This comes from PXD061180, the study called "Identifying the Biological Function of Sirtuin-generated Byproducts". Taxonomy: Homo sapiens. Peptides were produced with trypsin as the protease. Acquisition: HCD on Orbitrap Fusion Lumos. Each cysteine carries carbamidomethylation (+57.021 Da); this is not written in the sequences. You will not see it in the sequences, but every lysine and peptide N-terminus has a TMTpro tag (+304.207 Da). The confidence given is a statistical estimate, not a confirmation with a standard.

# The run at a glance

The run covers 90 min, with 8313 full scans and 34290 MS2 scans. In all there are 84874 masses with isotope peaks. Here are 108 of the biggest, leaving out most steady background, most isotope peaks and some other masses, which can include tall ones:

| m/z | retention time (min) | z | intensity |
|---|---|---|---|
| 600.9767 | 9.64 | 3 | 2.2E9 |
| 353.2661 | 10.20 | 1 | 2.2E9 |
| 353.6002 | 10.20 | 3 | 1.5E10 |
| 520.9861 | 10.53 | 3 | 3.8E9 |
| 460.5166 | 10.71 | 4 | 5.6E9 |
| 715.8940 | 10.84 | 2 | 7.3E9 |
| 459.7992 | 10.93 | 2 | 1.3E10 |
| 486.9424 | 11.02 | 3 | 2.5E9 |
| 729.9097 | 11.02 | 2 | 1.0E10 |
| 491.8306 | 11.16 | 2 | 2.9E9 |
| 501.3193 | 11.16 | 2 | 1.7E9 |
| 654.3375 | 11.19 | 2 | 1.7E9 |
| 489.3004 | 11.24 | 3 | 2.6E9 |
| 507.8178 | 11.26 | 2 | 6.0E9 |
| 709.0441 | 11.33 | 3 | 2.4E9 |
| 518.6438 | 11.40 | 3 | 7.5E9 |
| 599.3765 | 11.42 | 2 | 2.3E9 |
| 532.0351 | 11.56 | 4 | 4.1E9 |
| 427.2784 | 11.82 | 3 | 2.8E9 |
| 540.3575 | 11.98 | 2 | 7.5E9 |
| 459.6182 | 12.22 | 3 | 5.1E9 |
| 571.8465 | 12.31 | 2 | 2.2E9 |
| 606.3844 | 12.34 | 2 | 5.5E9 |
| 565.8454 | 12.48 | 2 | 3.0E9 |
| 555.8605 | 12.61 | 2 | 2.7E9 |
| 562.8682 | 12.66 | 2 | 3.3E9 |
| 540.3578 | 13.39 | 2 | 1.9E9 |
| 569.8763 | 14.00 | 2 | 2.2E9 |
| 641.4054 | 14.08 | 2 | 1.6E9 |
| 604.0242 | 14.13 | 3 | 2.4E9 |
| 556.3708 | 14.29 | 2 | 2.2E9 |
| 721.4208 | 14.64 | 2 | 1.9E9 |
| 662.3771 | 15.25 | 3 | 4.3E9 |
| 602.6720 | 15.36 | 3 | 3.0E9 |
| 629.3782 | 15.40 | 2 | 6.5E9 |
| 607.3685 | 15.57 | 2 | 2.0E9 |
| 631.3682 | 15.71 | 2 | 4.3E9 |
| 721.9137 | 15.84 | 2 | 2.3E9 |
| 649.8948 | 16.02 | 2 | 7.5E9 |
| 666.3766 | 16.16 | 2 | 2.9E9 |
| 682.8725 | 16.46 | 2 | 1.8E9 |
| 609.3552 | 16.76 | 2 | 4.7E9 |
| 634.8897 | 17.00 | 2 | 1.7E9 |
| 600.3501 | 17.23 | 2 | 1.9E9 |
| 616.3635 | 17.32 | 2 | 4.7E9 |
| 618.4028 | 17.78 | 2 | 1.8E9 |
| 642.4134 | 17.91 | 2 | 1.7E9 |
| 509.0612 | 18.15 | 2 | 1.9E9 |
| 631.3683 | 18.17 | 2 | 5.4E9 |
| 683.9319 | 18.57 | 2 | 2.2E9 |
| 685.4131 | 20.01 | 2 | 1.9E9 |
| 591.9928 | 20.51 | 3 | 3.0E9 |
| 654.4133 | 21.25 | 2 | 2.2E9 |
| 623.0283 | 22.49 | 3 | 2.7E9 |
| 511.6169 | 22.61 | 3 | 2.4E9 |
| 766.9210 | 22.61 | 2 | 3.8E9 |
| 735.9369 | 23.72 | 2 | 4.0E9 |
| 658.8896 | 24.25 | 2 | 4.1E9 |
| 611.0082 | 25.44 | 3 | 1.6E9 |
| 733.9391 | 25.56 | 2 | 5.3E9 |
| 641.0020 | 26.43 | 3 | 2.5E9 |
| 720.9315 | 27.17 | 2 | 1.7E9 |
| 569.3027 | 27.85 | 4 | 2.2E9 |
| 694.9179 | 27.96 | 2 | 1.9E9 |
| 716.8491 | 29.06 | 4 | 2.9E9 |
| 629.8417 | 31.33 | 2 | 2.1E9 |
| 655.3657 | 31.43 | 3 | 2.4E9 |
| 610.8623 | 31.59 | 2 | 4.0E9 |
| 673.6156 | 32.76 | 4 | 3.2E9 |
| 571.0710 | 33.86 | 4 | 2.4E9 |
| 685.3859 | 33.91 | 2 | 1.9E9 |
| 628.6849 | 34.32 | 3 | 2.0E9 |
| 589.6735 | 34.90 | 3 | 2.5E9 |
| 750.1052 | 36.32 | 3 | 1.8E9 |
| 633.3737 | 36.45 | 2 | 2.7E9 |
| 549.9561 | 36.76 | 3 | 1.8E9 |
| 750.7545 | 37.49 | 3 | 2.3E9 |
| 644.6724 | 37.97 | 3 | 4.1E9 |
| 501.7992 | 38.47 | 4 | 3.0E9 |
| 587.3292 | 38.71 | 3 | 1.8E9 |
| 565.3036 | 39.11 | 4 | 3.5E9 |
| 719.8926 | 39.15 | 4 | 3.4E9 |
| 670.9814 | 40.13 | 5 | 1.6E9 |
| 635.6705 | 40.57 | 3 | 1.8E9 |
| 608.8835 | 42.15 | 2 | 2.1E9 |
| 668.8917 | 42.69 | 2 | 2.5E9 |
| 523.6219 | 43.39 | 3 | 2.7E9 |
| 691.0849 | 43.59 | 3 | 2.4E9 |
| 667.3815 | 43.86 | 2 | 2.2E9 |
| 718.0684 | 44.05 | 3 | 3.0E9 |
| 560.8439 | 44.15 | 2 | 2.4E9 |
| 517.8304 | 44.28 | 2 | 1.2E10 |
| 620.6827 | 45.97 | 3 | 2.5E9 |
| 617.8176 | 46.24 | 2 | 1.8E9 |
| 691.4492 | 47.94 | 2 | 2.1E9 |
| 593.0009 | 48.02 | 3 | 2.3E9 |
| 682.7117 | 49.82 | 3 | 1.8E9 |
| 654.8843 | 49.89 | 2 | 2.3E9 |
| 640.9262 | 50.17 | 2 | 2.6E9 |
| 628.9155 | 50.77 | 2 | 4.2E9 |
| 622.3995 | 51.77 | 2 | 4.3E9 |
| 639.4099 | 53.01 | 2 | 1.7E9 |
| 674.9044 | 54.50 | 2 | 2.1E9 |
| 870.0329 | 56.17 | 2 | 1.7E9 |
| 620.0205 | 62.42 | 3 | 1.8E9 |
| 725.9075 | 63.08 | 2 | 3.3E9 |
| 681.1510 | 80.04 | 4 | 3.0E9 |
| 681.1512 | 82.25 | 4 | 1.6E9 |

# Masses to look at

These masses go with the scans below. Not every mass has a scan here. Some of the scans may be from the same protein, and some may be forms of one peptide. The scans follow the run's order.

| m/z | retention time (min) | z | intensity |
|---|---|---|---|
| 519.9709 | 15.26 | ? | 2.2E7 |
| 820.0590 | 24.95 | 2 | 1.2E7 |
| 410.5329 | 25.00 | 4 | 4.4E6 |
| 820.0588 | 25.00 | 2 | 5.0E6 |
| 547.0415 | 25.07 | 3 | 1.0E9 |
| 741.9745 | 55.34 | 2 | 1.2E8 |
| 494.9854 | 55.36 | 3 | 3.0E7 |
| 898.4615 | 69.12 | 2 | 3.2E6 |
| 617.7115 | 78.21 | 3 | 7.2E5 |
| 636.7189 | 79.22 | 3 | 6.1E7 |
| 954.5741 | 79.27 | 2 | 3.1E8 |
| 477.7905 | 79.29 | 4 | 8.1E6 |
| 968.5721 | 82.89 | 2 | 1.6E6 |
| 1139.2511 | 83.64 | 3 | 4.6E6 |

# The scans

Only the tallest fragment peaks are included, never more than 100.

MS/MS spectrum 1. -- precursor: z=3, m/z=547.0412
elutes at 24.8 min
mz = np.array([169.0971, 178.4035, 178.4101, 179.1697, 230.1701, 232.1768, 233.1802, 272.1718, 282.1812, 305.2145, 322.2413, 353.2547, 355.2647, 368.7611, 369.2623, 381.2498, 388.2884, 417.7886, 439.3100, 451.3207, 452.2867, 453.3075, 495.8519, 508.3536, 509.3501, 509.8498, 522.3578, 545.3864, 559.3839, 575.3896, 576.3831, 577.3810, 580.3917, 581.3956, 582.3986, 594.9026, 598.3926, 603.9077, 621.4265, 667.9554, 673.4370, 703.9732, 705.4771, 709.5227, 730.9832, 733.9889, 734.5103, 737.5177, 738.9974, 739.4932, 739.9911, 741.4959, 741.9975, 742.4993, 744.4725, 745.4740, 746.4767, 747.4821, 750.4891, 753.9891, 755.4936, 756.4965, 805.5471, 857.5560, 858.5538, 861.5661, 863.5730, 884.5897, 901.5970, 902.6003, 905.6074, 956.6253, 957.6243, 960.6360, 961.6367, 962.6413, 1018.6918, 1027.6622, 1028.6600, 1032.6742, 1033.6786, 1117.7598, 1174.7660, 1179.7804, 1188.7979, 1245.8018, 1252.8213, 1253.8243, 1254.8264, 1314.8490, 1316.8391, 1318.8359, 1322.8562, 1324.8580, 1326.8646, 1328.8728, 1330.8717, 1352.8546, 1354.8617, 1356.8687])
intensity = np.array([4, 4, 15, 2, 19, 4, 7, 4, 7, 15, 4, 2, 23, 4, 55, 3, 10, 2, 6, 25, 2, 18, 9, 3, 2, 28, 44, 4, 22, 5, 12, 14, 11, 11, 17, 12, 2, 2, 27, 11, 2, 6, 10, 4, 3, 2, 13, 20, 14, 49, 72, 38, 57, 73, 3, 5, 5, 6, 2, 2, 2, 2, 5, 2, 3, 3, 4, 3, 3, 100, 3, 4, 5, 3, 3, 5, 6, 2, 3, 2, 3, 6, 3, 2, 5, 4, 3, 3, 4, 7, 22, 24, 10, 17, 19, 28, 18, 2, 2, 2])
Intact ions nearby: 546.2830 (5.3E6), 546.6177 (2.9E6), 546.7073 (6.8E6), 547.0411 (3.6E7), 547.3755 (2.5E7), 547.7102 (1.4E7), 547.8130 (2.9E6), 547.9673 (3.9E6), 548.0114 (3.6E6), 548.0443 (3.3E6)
Plausible peptides:
  KPALVAK: 99%
From: Elongation factor 1-delta (EEF1D, P29692) (or a close relative)
Assignments:
PAL internal 282.1812
whole tag 305.2145
b1++ 369.2623
PALV internal 381.2498
b2++ 417.7886
y1+ 451.3207
PALVA internal 452.2867
b3++ 453.3075
b4++ 509.8498
y2+ 522.3578
b5++ 559.3839
b6++ 594.9026
y3+ 621.4265
a1+ 709.5227
y4+ 734.5103
b1+ 737.5177
y5+ 805.5471
y6+ 902.6003
b3+ 905.6074
b4+ 1018.6918
b5+ 1117.7598
b6+ 1188.7979

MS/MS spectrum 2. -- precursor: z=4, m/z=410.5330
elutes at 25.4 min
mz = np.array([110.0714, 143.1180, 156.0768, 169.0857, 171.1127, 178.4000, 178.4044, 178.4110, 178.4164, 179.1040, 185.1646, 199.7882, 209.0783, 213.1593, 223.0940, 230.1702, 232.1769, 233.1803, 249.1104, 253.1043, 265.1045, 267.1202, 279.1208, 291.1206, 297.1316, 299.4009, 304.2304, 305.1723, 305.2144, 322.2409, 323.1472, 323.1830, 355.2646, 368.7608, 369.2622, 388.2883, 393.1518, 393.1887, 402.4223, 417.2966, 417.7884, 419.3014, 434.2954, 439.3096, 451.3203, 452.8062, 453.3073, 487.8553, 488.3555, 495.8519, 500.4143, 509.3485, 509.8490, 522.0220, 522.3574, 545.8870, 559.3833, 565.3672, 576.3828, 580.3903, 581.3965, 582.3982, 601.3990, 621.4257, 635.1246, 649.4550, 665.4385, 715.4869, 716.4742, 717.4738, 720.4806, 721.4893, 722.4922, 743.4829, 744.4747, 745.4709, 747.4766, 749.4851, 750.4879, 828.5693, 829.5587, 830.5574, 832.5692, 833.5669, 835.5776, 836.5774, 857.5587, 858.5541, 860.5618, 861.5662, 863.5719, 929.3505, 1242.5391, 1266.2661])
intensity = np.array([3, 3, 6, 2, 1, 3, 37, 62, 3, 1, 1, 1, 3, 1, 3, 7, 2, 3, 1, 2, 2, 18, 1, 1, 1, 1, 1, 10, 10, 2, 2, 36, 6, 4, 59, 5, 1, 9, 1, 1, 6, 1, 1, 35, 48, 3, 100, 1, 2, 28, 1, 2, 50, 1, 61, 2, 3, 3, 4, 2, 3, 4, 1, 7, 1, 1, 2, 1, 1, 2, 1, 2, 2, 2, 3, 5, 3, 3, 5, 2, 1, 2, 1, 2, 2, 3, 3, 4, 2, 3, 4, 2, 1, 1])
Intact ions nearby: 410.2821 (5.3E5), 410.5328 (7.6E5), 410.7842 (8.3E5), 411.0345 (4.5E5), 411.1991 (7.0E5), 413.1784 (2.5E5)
Same neutral mass as scan 1, in a different charge state. The peaks in common include scan 1's b1++, b2++, b3++, b4++, b5++, y1+, y2+ and y3+.
Plausible peptides:
  KPALVAK: 98%
From: Elongation factor 1-delta (EEF1D, P29692) (or a close relative)
Assignments:
VA-CO internal 143.1180
VA internal 171.1127
LV-CO internal 185.1646
LV internal 213.1593
whole tag 305.2144
b1++ 369.2622
b2++ 417.7884
y1-NH3+ 434.2954
y1+ 451.3203
b3++ 453.3073
b4++ 509.8490
y2+ 522.3574
b5++ 559.3833
y3+ 621.4257

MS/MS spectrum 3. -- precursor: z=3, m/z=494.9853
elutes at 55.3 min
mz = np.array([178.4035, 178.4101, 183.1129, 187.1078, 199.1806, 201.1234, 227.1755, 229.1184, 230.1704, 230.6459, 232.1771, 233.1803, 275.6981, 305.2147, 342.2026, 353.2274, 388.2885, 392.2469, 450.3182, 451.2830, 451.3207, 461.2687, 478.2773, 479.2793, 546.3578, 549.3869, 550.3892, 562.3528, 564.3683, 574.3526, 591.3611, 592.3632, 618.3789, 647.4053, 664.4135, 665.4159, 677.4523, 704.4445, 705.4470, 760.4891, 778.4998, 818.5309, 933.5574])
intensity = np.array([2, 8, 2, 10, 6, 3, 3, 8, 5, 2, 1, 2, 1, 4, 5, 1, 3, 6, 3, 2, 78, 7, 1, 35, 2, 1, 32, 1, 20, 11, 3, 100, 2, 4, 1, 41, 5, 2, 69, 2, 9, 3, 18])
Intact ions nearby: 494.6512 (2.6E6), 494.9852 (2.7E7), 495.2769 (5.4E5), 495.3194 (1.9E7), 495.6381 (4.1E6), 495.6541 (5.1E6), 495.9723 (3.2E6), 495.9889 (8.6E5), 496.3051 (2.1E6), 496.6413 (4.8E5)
Plausible peptides:
  SSILLDVK: 99%
From: Elongation factor 1-delta (EEF1D, P29692) (or a close relative)
Assignments:
SI-H2O internal 183.1129
IL-CO internal 199.1806
SI internal 201.1234
IL internal 227.1755
LD internal 229.1184
y2++ 275.6981
whole tag 305.2147
LLD internal 342.2026
b1+ 392.2469
a2+ 451.2830
y1+ 451.3207
b2-H2O+ 461.2687
b2+ 479.2793
y7++ 546.3578
y2+ 550.3892
a3+ 564.3683
b3-H2O+ 574.3526
b3+ 592.3632
y3-H2O+ 647.4053
y3+ 665.4159
a4+ 677.4523
b4+ 705.4470
y4-H2O+ 760.4891
y4+ 778.4998
b5+ 818.5309
b6+ 933.5574

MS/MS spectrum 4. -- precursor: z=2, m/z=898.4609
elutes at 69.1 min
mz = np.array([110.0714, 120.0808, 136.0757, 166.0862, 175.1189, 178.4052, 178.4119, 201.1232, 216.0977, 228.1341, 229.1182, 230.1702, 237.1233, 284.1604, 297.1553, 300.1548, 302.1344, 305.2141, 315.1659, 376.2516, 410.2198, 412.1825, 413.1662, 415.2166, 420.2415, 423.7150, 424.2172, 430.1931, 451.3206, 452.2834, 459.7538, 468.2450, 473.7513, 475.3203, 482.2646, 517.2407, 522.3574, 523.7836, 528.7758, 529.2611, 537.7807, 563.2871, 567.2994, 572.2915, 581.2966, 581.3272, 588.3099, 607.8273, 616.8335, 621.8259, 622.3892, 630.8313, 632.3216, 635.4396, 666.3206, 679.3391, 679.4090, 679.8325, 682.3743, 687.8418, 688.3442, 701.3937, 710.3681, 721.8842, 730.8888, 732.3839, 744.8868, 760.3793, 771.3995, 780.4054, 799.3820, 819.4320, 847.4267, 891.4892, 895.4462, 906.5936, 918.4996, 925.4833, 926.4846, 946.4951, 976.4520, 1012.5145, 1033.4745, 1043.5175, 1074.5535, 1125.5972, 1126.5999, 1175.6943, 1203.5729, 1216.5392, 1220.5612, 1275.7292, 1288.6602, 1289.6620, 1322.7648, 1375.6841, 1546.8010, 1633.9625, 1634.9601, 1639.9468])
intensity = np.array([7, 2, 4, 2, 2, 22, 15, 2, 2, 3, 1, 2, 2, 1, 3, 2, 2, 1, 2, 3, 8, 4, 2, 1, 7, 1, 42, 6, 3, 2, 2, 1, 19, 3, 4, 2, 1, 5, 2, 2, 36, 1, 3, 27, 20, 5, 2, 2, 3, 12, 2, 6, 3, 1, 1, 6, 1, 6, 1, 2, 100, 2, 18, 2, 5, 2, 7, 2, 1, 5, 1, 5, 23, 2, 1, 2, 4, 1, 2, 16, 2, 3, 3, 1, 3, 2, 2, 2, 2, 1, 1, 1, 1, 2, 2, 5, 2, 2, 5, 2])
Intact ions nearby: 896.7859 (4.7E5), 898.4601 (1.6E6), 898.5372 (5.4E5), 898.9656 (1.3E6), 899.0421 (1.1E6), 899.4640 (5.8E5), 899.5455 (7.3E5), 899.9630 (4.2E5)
Plausible peptides:
  FEEHVQSVDIAAF: 99%
From: Elongation factor 1-delta (EEF1D, P29692)
Assignments:
Imm-H 110.0714
Imm-F 120.0808
y1+ 166.0862
DI-CO internal 201.1232
QS internal 216.0977
VQ internal 228.1341
DI internal 229.1182
y2+ 237.1233
VQS-H2O internal 297.1553
DIA internal 300.1548
SVD internal 302.1344
whole tag 305.2141
VQS internal 315.1659
SVDI internal 415.2166
QSVD internal 430.1931
b1+ 452.2834
b6-H2O++ 528.7758
b6++ 537.7807
b7-H2O++ 572.2915
b7++ 581.2966
b2+ 581.3272
b8-H2O++ 621.8259
b8++ 630.8313
b9-H2O++ 679.3391
b9-NH3++ 679.8325
a3+ 682.3743
b9++ 688.3442
b3+ 710.3681
b10++ 744.8868
b11-H2O++ 771.3995
b11++ 780.4054
a4+ 819.4320
b4+ 847.4267
a5+ 918.4996
b5+ 946.4951
b6+ 1074.5535
b9+ 1375.6841

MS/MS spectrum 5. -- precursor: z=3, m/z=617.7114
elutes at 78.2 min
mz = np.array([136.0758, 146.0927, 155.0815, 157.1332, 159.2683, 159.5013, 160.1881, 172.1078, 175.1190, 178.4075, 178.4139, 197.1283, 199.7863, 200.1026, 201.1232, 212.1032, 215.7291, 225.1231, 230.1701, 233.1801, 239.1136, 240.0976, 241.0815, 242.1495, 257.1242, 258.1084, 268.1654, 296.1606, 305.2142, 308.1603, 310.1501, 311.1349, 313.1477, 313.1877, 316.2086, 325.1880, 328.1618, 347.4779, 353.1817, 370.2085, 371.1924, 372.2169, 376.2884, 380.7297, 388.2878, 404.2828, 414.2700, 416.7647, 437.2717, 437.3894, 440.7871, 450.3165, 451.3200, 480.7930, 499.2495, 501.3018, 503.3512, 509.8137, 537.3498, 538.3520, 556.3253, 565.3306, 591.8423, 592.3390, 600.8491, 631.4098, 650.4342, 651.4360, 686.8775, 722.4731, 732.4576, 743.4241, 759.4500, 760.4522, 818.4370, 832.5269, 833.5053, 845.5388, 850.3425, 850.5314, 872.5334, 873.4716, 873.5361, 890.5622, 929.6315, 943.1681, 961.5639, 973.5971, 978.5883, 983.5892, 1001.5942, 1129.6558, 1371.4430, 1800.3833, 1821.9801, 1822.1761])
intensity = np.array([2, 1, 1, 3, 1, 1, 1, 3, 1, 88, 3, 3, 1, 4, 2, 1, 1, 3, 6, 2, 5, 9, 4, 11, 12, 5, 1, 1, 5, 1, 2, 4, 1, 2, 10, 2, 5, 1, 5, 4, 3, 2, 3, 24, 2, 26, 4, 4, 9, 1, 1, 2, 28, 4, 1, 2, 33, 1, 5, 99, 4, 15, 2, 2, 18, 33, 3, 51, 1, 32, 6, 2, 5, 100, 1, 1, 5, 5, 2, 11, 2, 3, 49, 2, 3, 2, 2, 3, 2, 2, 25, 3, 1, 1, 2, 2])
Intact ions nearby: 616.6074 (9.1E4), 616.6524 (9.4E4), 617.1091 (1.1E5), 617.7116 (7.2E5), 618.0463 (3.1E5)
Plausible peptides:
  VVQELQQAISK: 99%
From: Elongation factor 1-delta (EEF1D, P29692)
Assignments:
QA-CO internal 172.1078
QA internal 200.1026
IS internal 201.1232
QE-H2O internal 240.0976
LQ internal 242.1495
QQ internal 257.1242
QE internal 258.1084
whole tag 305.2142
QAI internal 313.1877
QQA internal 328.1618
QEL-H2O internal 353.1817
LQQ internal 370.2085
QEL internal 371.1924
a1+ 376.2884
b1+ 404.2828
y5-H2O++ 416.7647
y1+ 451.3200
y6-H2O++ 480.7930
QELQ internal 499.2495
b2+ 503.3512
y2+ 538.3520
b3+ 631.4098
y3+ 651.4360
y4+ 722.4731
a4+ 732.4576
b4-NH3+ 743.4241
b4+ 760.4522
y5-H2O+ 832.5269
y5-NH3+ 833.5053
a5+ 845.5388
y5+ 850.5314
b5+ 873.5361
y6-NH3+ 961.5639
a6+ 973.5971
y6+ 978.5883
b6-H2O+ 983.5892
b6+ 1001.5942
b7+ 1129.6558

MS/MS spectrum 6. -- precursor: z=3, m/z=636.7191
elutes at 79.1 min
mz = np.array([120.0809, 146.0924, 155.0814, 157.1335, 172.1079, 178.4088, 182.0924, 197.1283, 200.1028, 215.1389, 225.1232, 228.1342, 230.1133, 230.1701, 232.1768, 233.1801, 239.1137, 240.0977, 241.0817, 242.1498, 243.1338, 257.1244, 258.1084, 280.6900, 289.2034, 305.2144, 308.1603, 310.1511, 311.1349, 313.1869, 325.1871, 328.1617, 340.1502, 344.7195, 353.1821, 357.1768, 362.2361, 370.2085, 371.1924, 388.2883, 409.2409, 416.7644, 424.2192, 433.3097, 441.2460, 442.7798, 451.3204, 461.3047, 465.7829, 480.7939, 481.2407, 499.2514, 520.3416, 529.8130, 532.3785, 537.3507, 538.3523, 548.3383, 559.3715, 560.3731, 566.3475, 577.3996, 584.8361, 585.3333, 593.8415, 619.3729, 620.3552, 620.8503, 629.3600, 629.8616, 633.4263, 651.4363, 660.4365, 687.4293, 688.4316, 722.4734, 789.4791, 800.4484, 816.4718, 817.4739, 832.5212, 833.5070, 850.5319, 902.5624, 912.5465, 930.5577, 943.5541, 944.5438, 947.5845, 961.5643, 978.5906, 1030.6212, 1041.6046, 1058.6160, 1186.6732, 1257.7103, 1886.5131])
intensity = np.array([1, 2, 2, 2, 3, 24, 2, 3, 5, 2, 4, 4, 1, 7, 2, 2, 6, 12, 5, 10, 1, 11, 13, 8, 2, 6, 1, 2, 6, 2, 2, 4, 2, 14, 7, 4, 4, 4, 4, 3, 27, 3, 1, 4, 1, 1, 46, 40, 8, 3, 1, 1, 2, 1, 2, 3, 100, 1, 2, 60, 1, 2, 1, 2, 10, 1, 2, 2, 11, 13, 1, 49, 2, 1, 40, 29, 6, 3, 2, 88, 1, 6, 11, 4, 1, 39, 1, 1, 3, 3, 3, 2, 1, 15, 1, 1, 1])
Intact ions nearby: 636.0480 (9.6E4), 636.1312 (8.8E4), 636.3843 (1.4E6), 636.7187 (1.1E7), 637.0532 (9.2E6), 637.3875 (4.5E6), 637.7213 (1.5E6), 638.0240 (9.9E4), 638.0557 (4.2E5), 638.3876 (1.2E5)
Against scan 5, this peptide measures about 57.02 Da heavier. The peaks in common include scan 5's y1+, y2+, y3+, y4+, y5+ and y6+. Shifted by that mass: scan 5's b1+ to 461.3047 (b2+ here), b2+ to 560.3731 (b3+ here), b3+ to 688.4316 (b4+ here), b4+ to 817.4739 (b5+ here), b5+ to 930.5577 (b6+ here).
Plausible peptides:
  GVVQELQQAISK: 99%
From: Elongation factor 1-delta (EEF1D, P29692)
Assignments:
QA-CO internal 172.1079
QA internal 200.1028
EL-CO internal 215.1389
EL-H2O internal 225.1232
VQ internal 228.1342
QE-CO internal 230.1133
QE-H2O internal 240.0977
LQ internal 242.1498
EL internal 243.1338
QQ internal 257.1244
QE internal 258.1084
whole tag 305.2144
QAI internal 313.1869
QQA internal 328.1617
QEL-H2O internal 353.1821
VQE internal 357.1768
b1+ 362.2361
LQQ internal 370.2085
QEL internal 371.1924
y5-H2O++ 416.7644
a2+ 433.3097
LQQA internal 441.2460
y1+ 451.3204
b2+ 461.3047
y6-H2O++ 480.7939
QELQ internal 499.2514
y2-H2O+ 520.3416
a3+ 532.3785
y2+ 538.3523
b3+ 560.3731
y3-H2O+ 633.4263
y3+ 651.4363
a4+ 660.4365
b4+ 688.4316
y4+ 722.4734
a5+ 789.4791
b5-NH3+ 800.4484
b5+ 817.4739
y5-H2O+ 832.5212
y5-NH3+ 833.5070
y5+ 850.5319
a6+ 902.5624
b6-H2O+ 912.5465
b6+ 930.5577
y6-NH3+ 961.5643
y6+ 978.5906
a7+ 1030.6212
b7+ 1058.6160
b8+ 1186.6732
b9+ 1257.7103

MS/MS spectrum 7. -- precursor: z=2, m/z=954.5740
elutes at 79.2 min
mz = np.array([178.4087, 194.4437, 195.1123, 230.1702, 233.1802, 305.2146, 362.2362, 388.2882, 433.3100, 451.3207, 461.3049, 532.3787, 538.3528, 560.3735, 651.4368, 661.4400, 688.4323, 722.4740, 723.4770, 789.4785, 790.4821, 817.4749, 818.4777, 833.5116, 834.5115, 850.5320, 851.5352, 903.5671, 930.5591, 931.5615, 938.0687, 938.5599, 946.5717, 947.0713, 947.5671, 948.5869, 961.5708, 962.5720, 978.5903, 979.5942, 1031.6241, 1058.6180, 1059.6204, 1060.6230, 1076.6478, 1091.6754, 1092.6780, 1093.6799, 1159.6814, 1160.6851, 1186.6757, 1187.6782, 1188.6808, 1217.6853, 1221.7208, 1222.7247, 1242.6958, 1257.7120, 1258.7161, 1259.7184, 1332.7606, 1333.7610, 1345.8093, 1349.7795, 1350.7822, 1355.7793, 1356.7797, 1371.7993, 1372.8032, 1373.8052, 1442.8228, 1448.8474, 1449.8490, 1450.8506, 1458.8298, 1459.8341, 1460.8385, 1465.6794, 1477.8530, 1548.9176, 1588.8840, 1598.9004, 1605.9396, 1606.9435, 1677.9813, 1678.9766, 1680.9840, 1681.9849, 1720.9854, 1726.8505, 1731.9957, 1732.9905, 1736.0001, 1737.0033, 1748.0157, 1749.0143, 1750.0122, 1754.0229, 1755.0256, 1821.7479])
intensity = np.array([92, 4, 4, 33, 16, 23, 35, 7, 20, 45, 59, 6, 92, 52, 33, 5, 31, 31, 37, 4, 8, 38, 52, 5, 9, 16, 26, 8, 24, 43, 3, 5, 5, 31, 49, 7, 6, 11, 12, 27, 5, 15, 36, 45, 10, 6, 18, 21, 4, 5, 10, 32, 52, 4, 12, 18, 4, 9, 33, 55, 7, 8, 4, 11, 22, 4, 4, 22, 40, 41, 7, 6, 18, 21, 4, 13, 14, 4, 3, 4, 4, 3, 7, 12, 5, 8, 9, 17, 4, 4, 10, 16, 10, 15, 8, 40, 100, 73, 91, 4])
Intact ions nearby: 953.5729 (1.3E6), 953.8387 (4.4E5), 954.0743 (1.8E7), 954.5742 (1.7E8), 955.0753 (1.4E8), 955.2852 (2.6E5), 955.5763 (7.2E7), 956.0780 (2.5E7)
Same neutral mass as scan 6, at another charge and at about the same time. Recurring here: scan 6's b8+, b9+, y1+, y2+, y3+, y4+, y5+ and y6+.
Plausible peptides:
  GVVQELQQAISK: 99%
From: Elongation factor 1-delta (EEF1D, P29692)
Assignments:
whole tag 305.2146
b1+ 362.2362
a2+ 433.3100
y1+ 451.3207
b2+ 461.3049
a3+ 532.3787
y2+ 538.3528
b3+ 560.3735
y3+ 651.4368
b4+ 688.4323
y4+ 722.4740
a5+ 789.4785
b5+ 817.4749
y5-NH3+ 833.5116
y5+ 850.5320
b6+ 930.5591
y6-NH3+ 961.5708
y6+ 978.5903
b7+ 1058.6180
y7+ 1091.6754
b8+ 1186.6757
b9+ 1257.7120

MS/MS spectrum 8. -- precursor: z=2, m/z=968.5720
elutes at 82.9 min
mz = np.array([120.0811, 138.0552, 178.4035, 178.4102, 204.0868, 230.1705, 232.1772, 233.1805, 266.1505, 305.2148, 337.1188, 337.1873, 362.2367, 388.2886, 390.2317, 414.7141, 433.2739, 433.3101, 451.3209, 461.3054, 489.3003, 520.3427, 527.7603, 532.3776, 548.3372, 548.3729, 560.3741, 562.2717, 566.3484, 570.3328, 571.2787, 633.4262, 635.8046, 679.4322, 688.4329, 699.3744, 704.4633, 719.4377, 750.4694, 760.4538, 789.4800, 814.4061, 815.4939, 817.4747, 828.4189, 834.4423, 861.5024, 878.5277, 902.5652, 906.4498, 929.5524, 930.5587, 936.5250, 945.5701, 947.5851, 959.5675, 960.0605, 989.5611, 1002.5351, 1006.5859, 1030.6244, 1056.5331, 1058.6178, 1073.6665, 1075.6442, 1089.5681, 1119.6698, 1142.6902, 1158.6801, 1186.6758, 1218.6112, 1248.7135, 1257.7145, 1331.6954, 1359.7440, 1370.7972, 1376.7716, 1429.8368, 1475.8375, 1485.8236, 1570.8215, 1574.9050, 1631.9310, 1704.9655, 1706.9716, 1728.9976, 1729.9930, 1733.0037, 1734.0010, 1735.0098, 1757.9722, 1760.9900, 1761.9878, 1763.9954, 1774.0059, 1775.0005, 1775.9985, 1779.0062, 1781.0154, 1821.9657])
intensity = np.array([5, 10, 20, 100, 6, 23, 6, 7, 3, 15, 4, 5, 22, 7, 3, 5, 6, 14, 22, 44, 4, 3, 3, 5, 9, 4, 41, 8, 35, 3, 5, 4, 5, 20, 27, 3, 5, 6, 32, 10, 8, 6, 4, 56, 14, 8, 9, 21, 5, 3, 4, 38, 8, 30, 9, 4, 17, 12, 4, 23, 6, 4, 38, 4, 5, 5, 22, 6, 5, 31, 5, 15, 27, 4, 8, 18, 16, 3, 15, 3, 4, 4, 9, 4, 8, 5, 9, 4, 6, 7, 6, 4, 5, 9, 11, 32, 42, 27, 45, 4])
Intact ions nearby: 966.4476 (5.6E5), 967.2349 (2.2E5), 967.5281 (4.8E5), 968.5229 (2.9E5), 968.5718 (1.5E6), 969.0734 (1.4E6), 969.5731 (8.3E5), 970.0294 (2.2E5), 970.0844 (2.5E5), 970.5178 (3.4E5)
Compared with scan 6, this peptide measures about 27.99 Da heavier. Shared peaks include that scan's b3+, b4+, b5+, b6+, b7+, b8+, b9+ and y1+. Moved by the same mass: that scan's y2+ to 566.3484, y3+ to 679.4322, y4+ to 750.4694, y5+ to 878.5277, y6+ to 1006.5859.
Plausible peptides:
  GVVQELQQAIS(+27.99)K: 90%
From: Elongation factor 1-delta (EEF1D, P29692)
Assignments:
whole tag 305.2148
b1+ 362.2367
a2+ 433.3101
y1+ 451.3209
b2+ 461.3054
a3+ 532.3776
y2-H2O+ 548.3372
b3+ 560.3741
y2+ 566.3484
y3+ 679.4322
b4+ 688.4329
y4+ 750.4694
a5+ 789.4800
b5+ 817.4747
y5-NH3+ 861.5024
y5+ 878.5277
a6+ 902.5652
b6+ 930.5587
p-H2O++ 959.5675
p-NH3++ 960.0605
y6-NH3+ 989.5611
y6+ 1006.5859
a7+ 1030.6244
b7+ 1058.6178
y7+ 1119.6698
a8+ 1158.6801
b8+ 1186.6758
y8+ 1248.7135
b9+ 1257.7145
y9-NH3+ 1359.7440
b10+ 1370.7972
y9+ 1376.7716
y10+ 1475.8375
b11+ 1485.8236
y11+ 1574.9050

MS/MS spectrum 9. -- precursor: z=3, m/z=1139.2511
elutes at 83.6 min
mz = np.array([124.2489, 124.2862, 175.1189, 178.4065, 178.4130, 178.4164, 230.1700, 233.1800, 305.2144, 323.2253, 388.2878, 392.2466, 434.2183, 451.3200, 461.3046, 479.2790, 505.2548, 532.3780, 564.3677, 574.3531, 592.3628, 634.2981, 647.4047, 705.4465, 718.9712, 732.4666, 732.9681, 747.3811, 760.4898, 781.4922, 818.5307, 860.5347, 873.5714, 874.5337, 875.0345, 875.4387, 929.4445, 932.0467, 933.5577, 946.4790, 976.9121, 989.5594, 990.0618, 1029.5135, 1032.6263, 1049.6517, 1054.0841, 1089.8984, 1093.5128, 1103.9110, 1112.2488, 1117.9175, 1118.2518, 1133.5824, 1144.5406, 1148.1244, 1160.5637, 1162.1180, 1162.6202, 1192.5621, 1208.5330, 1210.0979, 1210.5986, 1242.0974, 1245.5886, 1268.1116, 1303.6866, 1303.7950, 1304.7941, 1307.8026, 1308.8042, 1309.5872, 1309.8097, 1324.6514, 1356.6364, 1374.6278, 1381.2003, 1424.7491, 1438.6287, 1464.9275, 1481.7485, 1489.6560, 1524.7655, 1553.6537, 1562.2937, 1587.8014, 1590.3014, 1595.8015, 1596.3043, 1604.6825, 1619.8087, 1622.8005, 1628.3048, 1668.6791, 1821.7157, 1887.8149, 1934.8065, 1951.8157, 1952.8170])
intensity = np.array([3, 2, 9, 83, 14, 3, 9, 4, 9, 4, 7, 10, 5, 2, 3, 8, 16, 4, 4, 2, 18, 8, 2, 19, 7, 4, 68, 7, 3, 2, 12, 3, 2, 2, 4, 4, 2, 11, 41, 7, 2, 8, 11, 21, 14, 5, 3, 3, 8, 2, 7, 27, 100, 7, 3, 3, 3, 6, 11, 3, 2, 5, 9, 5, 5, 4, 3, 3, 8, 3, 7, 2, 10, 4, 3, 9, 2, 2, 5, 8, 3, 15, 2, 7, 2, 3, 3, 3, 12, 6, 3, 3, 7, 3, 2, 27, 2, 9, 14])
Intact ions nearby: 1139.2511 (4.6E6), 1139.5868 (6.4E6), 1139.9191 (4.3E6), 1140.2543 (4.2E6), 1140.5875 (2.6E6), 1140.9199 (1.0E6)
Against scan 3, the neutral mass is about 1932.80 Da heavier. Shared peaks include that scan's b1+, b2+, b3+, b4+, b5+ and b6+. Moved by the same mass, divided by the ion's charge: scan 3's y2++ to 1242.0974 (y18++ here).
Plausible peptides:
  SSILLDVKPWDDETDM(+15.99)AQLEACVR: 99%
From: Elongation factor 1-delta (EEF1D, P29692)
Assignments:
y1+ 175.1189
whole tag 305.2144
b1+ 392.2466
y3+ 434.2183
b2+ 479.2790
y4+ 505.2548
a3+ 564.3677
b3-H2O+ 574.3531
b3+ 592.3628
y5+ 634.2981
DVK internal 647.4047
b4+ 705.4465
b8++ 732.9681
y6+ 747.3811
LDVK internal 760.4898
b9++ 781.4922
b5+ 818.5307
b10++ 874.5337
b10++ isotope 875.0345
y7+ 875.4387
y8-NH3+ 929.4445
b11++ 932.0467
b6+ 933.5577
y8+ 946.4790
b12++ 989.5594
b12++ isotope 990.0618
y9-CH4SO+ 1029.5135
b7+ 1032.6263
b13++ 1054.0841
y9+ 1093.5128
p-CH4SO+++ 1117.9175
p-CH4SO+++ isotope 1118.2518
p-NH3+++ 1133.5824
y10-CH4SO+ 1144.5406
y17-CH4SO++ 1160.5637
b15++ 1162.1180
b15++ isotope 1162.6202
y17++ 1192.5621
y10+ 1208.5330
y18-CH4SO++ 1210.0979
y18-CH4SO++ isotope 1210.5986
y18++ 1242.0974
y11-CH4SO+ 1245.5886
y11+ 1309.5872
y12-CH4SO+ 1374.6278
y12+ 1438.6287
b8+ 1464.9275
y13-CH4SO+ 1489.6560
y13+ 1553.6537
y14-CH4SO+ 1604.6825
y14+ 1668.6791
y16-CH4SO+ 1887.8149
y16+ 1951.8157
y16+ isotope 1952.8170

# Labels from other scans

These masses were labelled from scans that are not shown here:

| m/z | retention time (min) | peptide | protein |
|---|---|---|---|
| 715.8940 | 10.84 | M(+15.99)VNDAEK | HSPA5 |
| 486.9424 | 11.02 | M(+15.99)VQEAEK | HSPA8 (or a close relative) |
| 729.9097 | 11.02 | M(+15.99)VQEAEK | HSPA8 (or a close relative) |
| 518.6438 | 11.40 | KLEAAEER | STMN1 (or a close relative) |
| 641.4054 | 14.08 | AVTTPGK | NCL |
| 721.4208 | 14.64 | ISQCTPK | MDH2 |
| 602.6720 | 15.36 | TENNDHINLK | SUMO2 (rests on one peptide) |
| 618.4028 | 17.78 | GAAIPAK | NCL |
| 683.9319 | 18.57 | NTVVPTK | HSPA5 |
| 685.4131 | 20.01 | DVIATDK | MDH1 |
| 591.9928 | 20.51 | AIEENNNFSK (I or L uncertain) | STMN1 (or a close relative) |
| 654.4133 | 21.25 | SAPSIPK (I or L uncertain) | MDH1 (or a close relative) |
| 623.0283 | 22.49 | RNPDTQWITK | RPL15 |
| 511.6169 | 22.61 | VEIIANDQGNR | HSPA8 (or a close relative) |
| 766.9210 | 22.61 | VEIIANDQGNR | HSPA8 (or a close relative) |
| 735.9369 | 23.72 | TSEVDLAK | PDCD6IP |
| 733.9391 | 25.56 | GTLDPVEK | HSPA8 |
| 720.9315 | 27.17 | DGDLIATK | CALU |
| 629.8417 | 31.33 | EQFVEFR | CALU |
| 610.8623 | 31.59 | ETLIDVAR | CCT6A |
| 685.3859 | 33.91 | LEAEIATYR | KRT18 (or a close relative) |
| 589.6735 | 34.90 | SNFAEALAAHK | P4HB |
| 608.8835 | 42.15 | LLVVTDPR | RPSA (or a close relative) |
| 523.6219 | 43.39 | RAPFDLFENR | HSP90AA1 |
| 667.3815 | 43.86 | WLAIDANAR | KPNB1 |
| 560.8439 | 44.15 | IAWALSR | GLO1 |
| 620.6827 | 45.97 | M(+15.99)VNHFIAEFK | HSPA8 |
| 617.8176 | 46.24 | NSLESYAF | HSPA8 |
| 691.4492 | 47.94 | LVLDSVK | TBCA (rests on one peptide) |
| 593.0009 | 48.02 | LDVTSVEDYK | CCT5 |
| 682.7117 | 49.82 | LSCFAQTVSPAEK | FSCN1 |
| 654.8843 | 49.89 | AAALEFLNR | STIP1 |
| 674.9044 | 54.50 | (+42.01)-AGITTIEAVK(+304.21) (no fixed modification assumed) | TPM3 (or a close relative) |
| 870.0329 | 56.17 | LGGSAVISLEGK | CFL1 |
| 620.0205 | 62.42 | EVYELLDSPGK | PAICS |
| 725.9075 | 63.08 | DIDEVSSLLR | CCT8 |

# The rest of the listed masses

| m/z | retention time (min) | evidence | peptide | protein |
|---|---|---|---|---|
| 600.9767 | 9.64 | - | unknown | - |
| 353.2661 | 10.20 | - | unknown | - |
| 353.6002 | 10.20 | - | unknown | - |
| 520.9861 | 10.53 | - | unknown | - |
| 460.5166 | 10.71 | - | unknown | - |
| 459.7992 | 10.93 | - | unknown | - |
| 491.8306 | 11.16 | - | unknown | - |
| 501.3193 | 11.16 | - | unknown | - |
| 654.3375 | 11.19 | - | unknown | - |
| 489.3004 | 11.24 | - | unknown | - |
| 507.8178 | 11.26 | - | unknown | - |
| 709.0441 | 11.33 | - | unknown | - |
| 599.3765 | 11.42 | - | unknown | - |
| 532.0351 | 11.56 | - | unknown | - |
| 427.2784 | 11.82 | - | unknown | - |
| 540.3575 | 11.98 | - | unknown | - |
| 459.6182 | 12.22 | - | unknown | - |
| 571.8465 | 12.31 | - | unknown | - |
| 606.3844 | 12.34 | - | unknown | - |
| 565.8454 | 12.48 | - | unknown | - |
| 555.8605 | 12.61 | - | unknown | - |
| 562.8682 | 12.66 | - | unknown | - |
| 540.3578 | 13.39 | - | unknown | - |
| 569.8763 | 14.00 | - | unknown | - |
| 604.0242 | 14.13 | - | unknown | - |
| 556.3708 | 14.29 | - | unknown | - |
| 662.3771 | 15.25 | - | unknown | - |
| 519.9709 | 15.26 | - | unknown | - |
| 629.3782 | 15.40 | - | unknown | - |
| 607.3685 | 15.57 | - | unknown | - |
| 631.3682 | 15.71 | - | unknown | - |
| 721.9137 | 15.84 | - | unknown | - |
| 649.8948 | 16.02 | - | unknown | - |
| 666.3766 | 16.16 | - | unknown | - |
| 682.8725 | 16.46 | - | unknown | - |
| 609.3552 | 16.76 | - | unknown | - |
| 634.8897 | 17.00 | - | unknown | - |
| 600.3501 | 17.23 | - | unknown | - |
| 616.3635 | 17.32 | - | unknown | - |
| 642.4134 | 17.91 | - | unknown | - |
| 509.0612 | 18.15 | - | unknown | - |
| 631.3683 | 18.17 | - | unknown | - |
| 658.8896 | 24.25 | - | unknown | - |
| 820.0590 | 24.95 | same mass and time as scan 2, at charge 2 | KPALVAK | EEF1D (or a close relative) |
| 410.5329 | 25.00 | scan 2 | KPALVAK | EEF1D (or a close relative) |
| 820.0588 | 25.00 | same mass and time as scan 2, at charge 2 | KPALVAK | EEF1D (or a close relative) |
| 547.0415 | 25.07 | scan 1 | KPALVAK | EEF1D (or a close relative) |
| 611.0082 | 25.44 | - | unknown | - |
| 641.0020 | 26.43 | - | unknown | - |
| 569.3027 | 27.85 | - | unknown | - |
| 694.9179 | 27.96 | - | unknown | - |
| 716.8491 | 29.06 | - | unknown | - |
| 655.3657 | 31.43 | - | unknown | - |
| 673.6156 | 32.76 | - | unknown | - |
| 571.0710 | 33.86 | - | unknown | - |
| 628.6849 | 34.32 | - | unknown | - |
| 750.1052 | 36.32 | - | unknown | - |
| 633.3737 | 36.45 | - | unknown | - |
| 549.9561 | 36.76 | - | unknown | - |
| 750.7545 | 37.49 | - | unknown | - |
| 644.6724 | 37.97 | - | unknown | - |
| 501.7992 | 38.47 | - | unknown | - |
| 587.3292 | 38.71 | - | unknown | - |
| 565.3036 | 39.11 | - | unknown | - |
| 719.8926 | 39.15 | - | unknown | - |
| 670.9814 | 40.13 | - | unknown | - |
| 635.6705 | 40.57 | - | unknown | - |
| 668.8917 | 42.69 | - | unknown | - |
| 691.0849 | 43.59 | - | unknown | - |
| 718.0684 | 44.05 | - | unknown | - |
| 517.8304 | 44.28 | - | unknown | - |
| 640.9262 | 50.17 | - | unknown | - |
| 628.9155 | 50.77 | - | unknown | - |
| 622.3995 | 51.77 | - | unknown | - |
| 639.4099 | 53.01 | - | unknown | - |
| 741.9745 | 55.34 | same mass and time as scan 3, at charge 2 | SSILLDVK | EEF1D (or a close relative) |
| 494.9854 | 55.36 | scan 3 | SSILLDVK | EEF1D (or a close relative) |
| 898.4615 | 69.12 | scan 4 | FEEHVQSVDIAAF | EEF1D |
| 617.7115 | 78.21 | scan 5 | VVQELQQAISK | EEF1D |
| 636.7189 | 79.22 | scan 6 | GVVQELQQAISK | EEF1D |
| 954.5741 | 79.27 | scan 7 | GVVQELQQAISK | EEF1D |
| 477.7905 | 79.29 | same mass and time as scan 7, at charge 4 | GVVQELQQAISK | EEF1D |
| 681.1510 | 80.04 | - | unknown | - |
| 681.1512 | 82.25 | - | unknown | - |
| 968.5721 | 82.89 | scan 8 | GVVQELQQAIS(+27.99)K | EEF1D |
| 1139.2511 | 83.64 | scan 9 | SSILLDVKPWDDETDM(+15.99)AQLEACVR | EEF1D |

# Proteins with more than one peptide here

- Scans 1, 2, 3, 4, 5, 6, 7, 8 and 9: 6 peptides of Elongation factor 1-delta (EEF1D, P29692). These scans cover residues 96-107, 189-219 and 266-278 of its 281 residues. 2 of the peptides could also come from a close relative.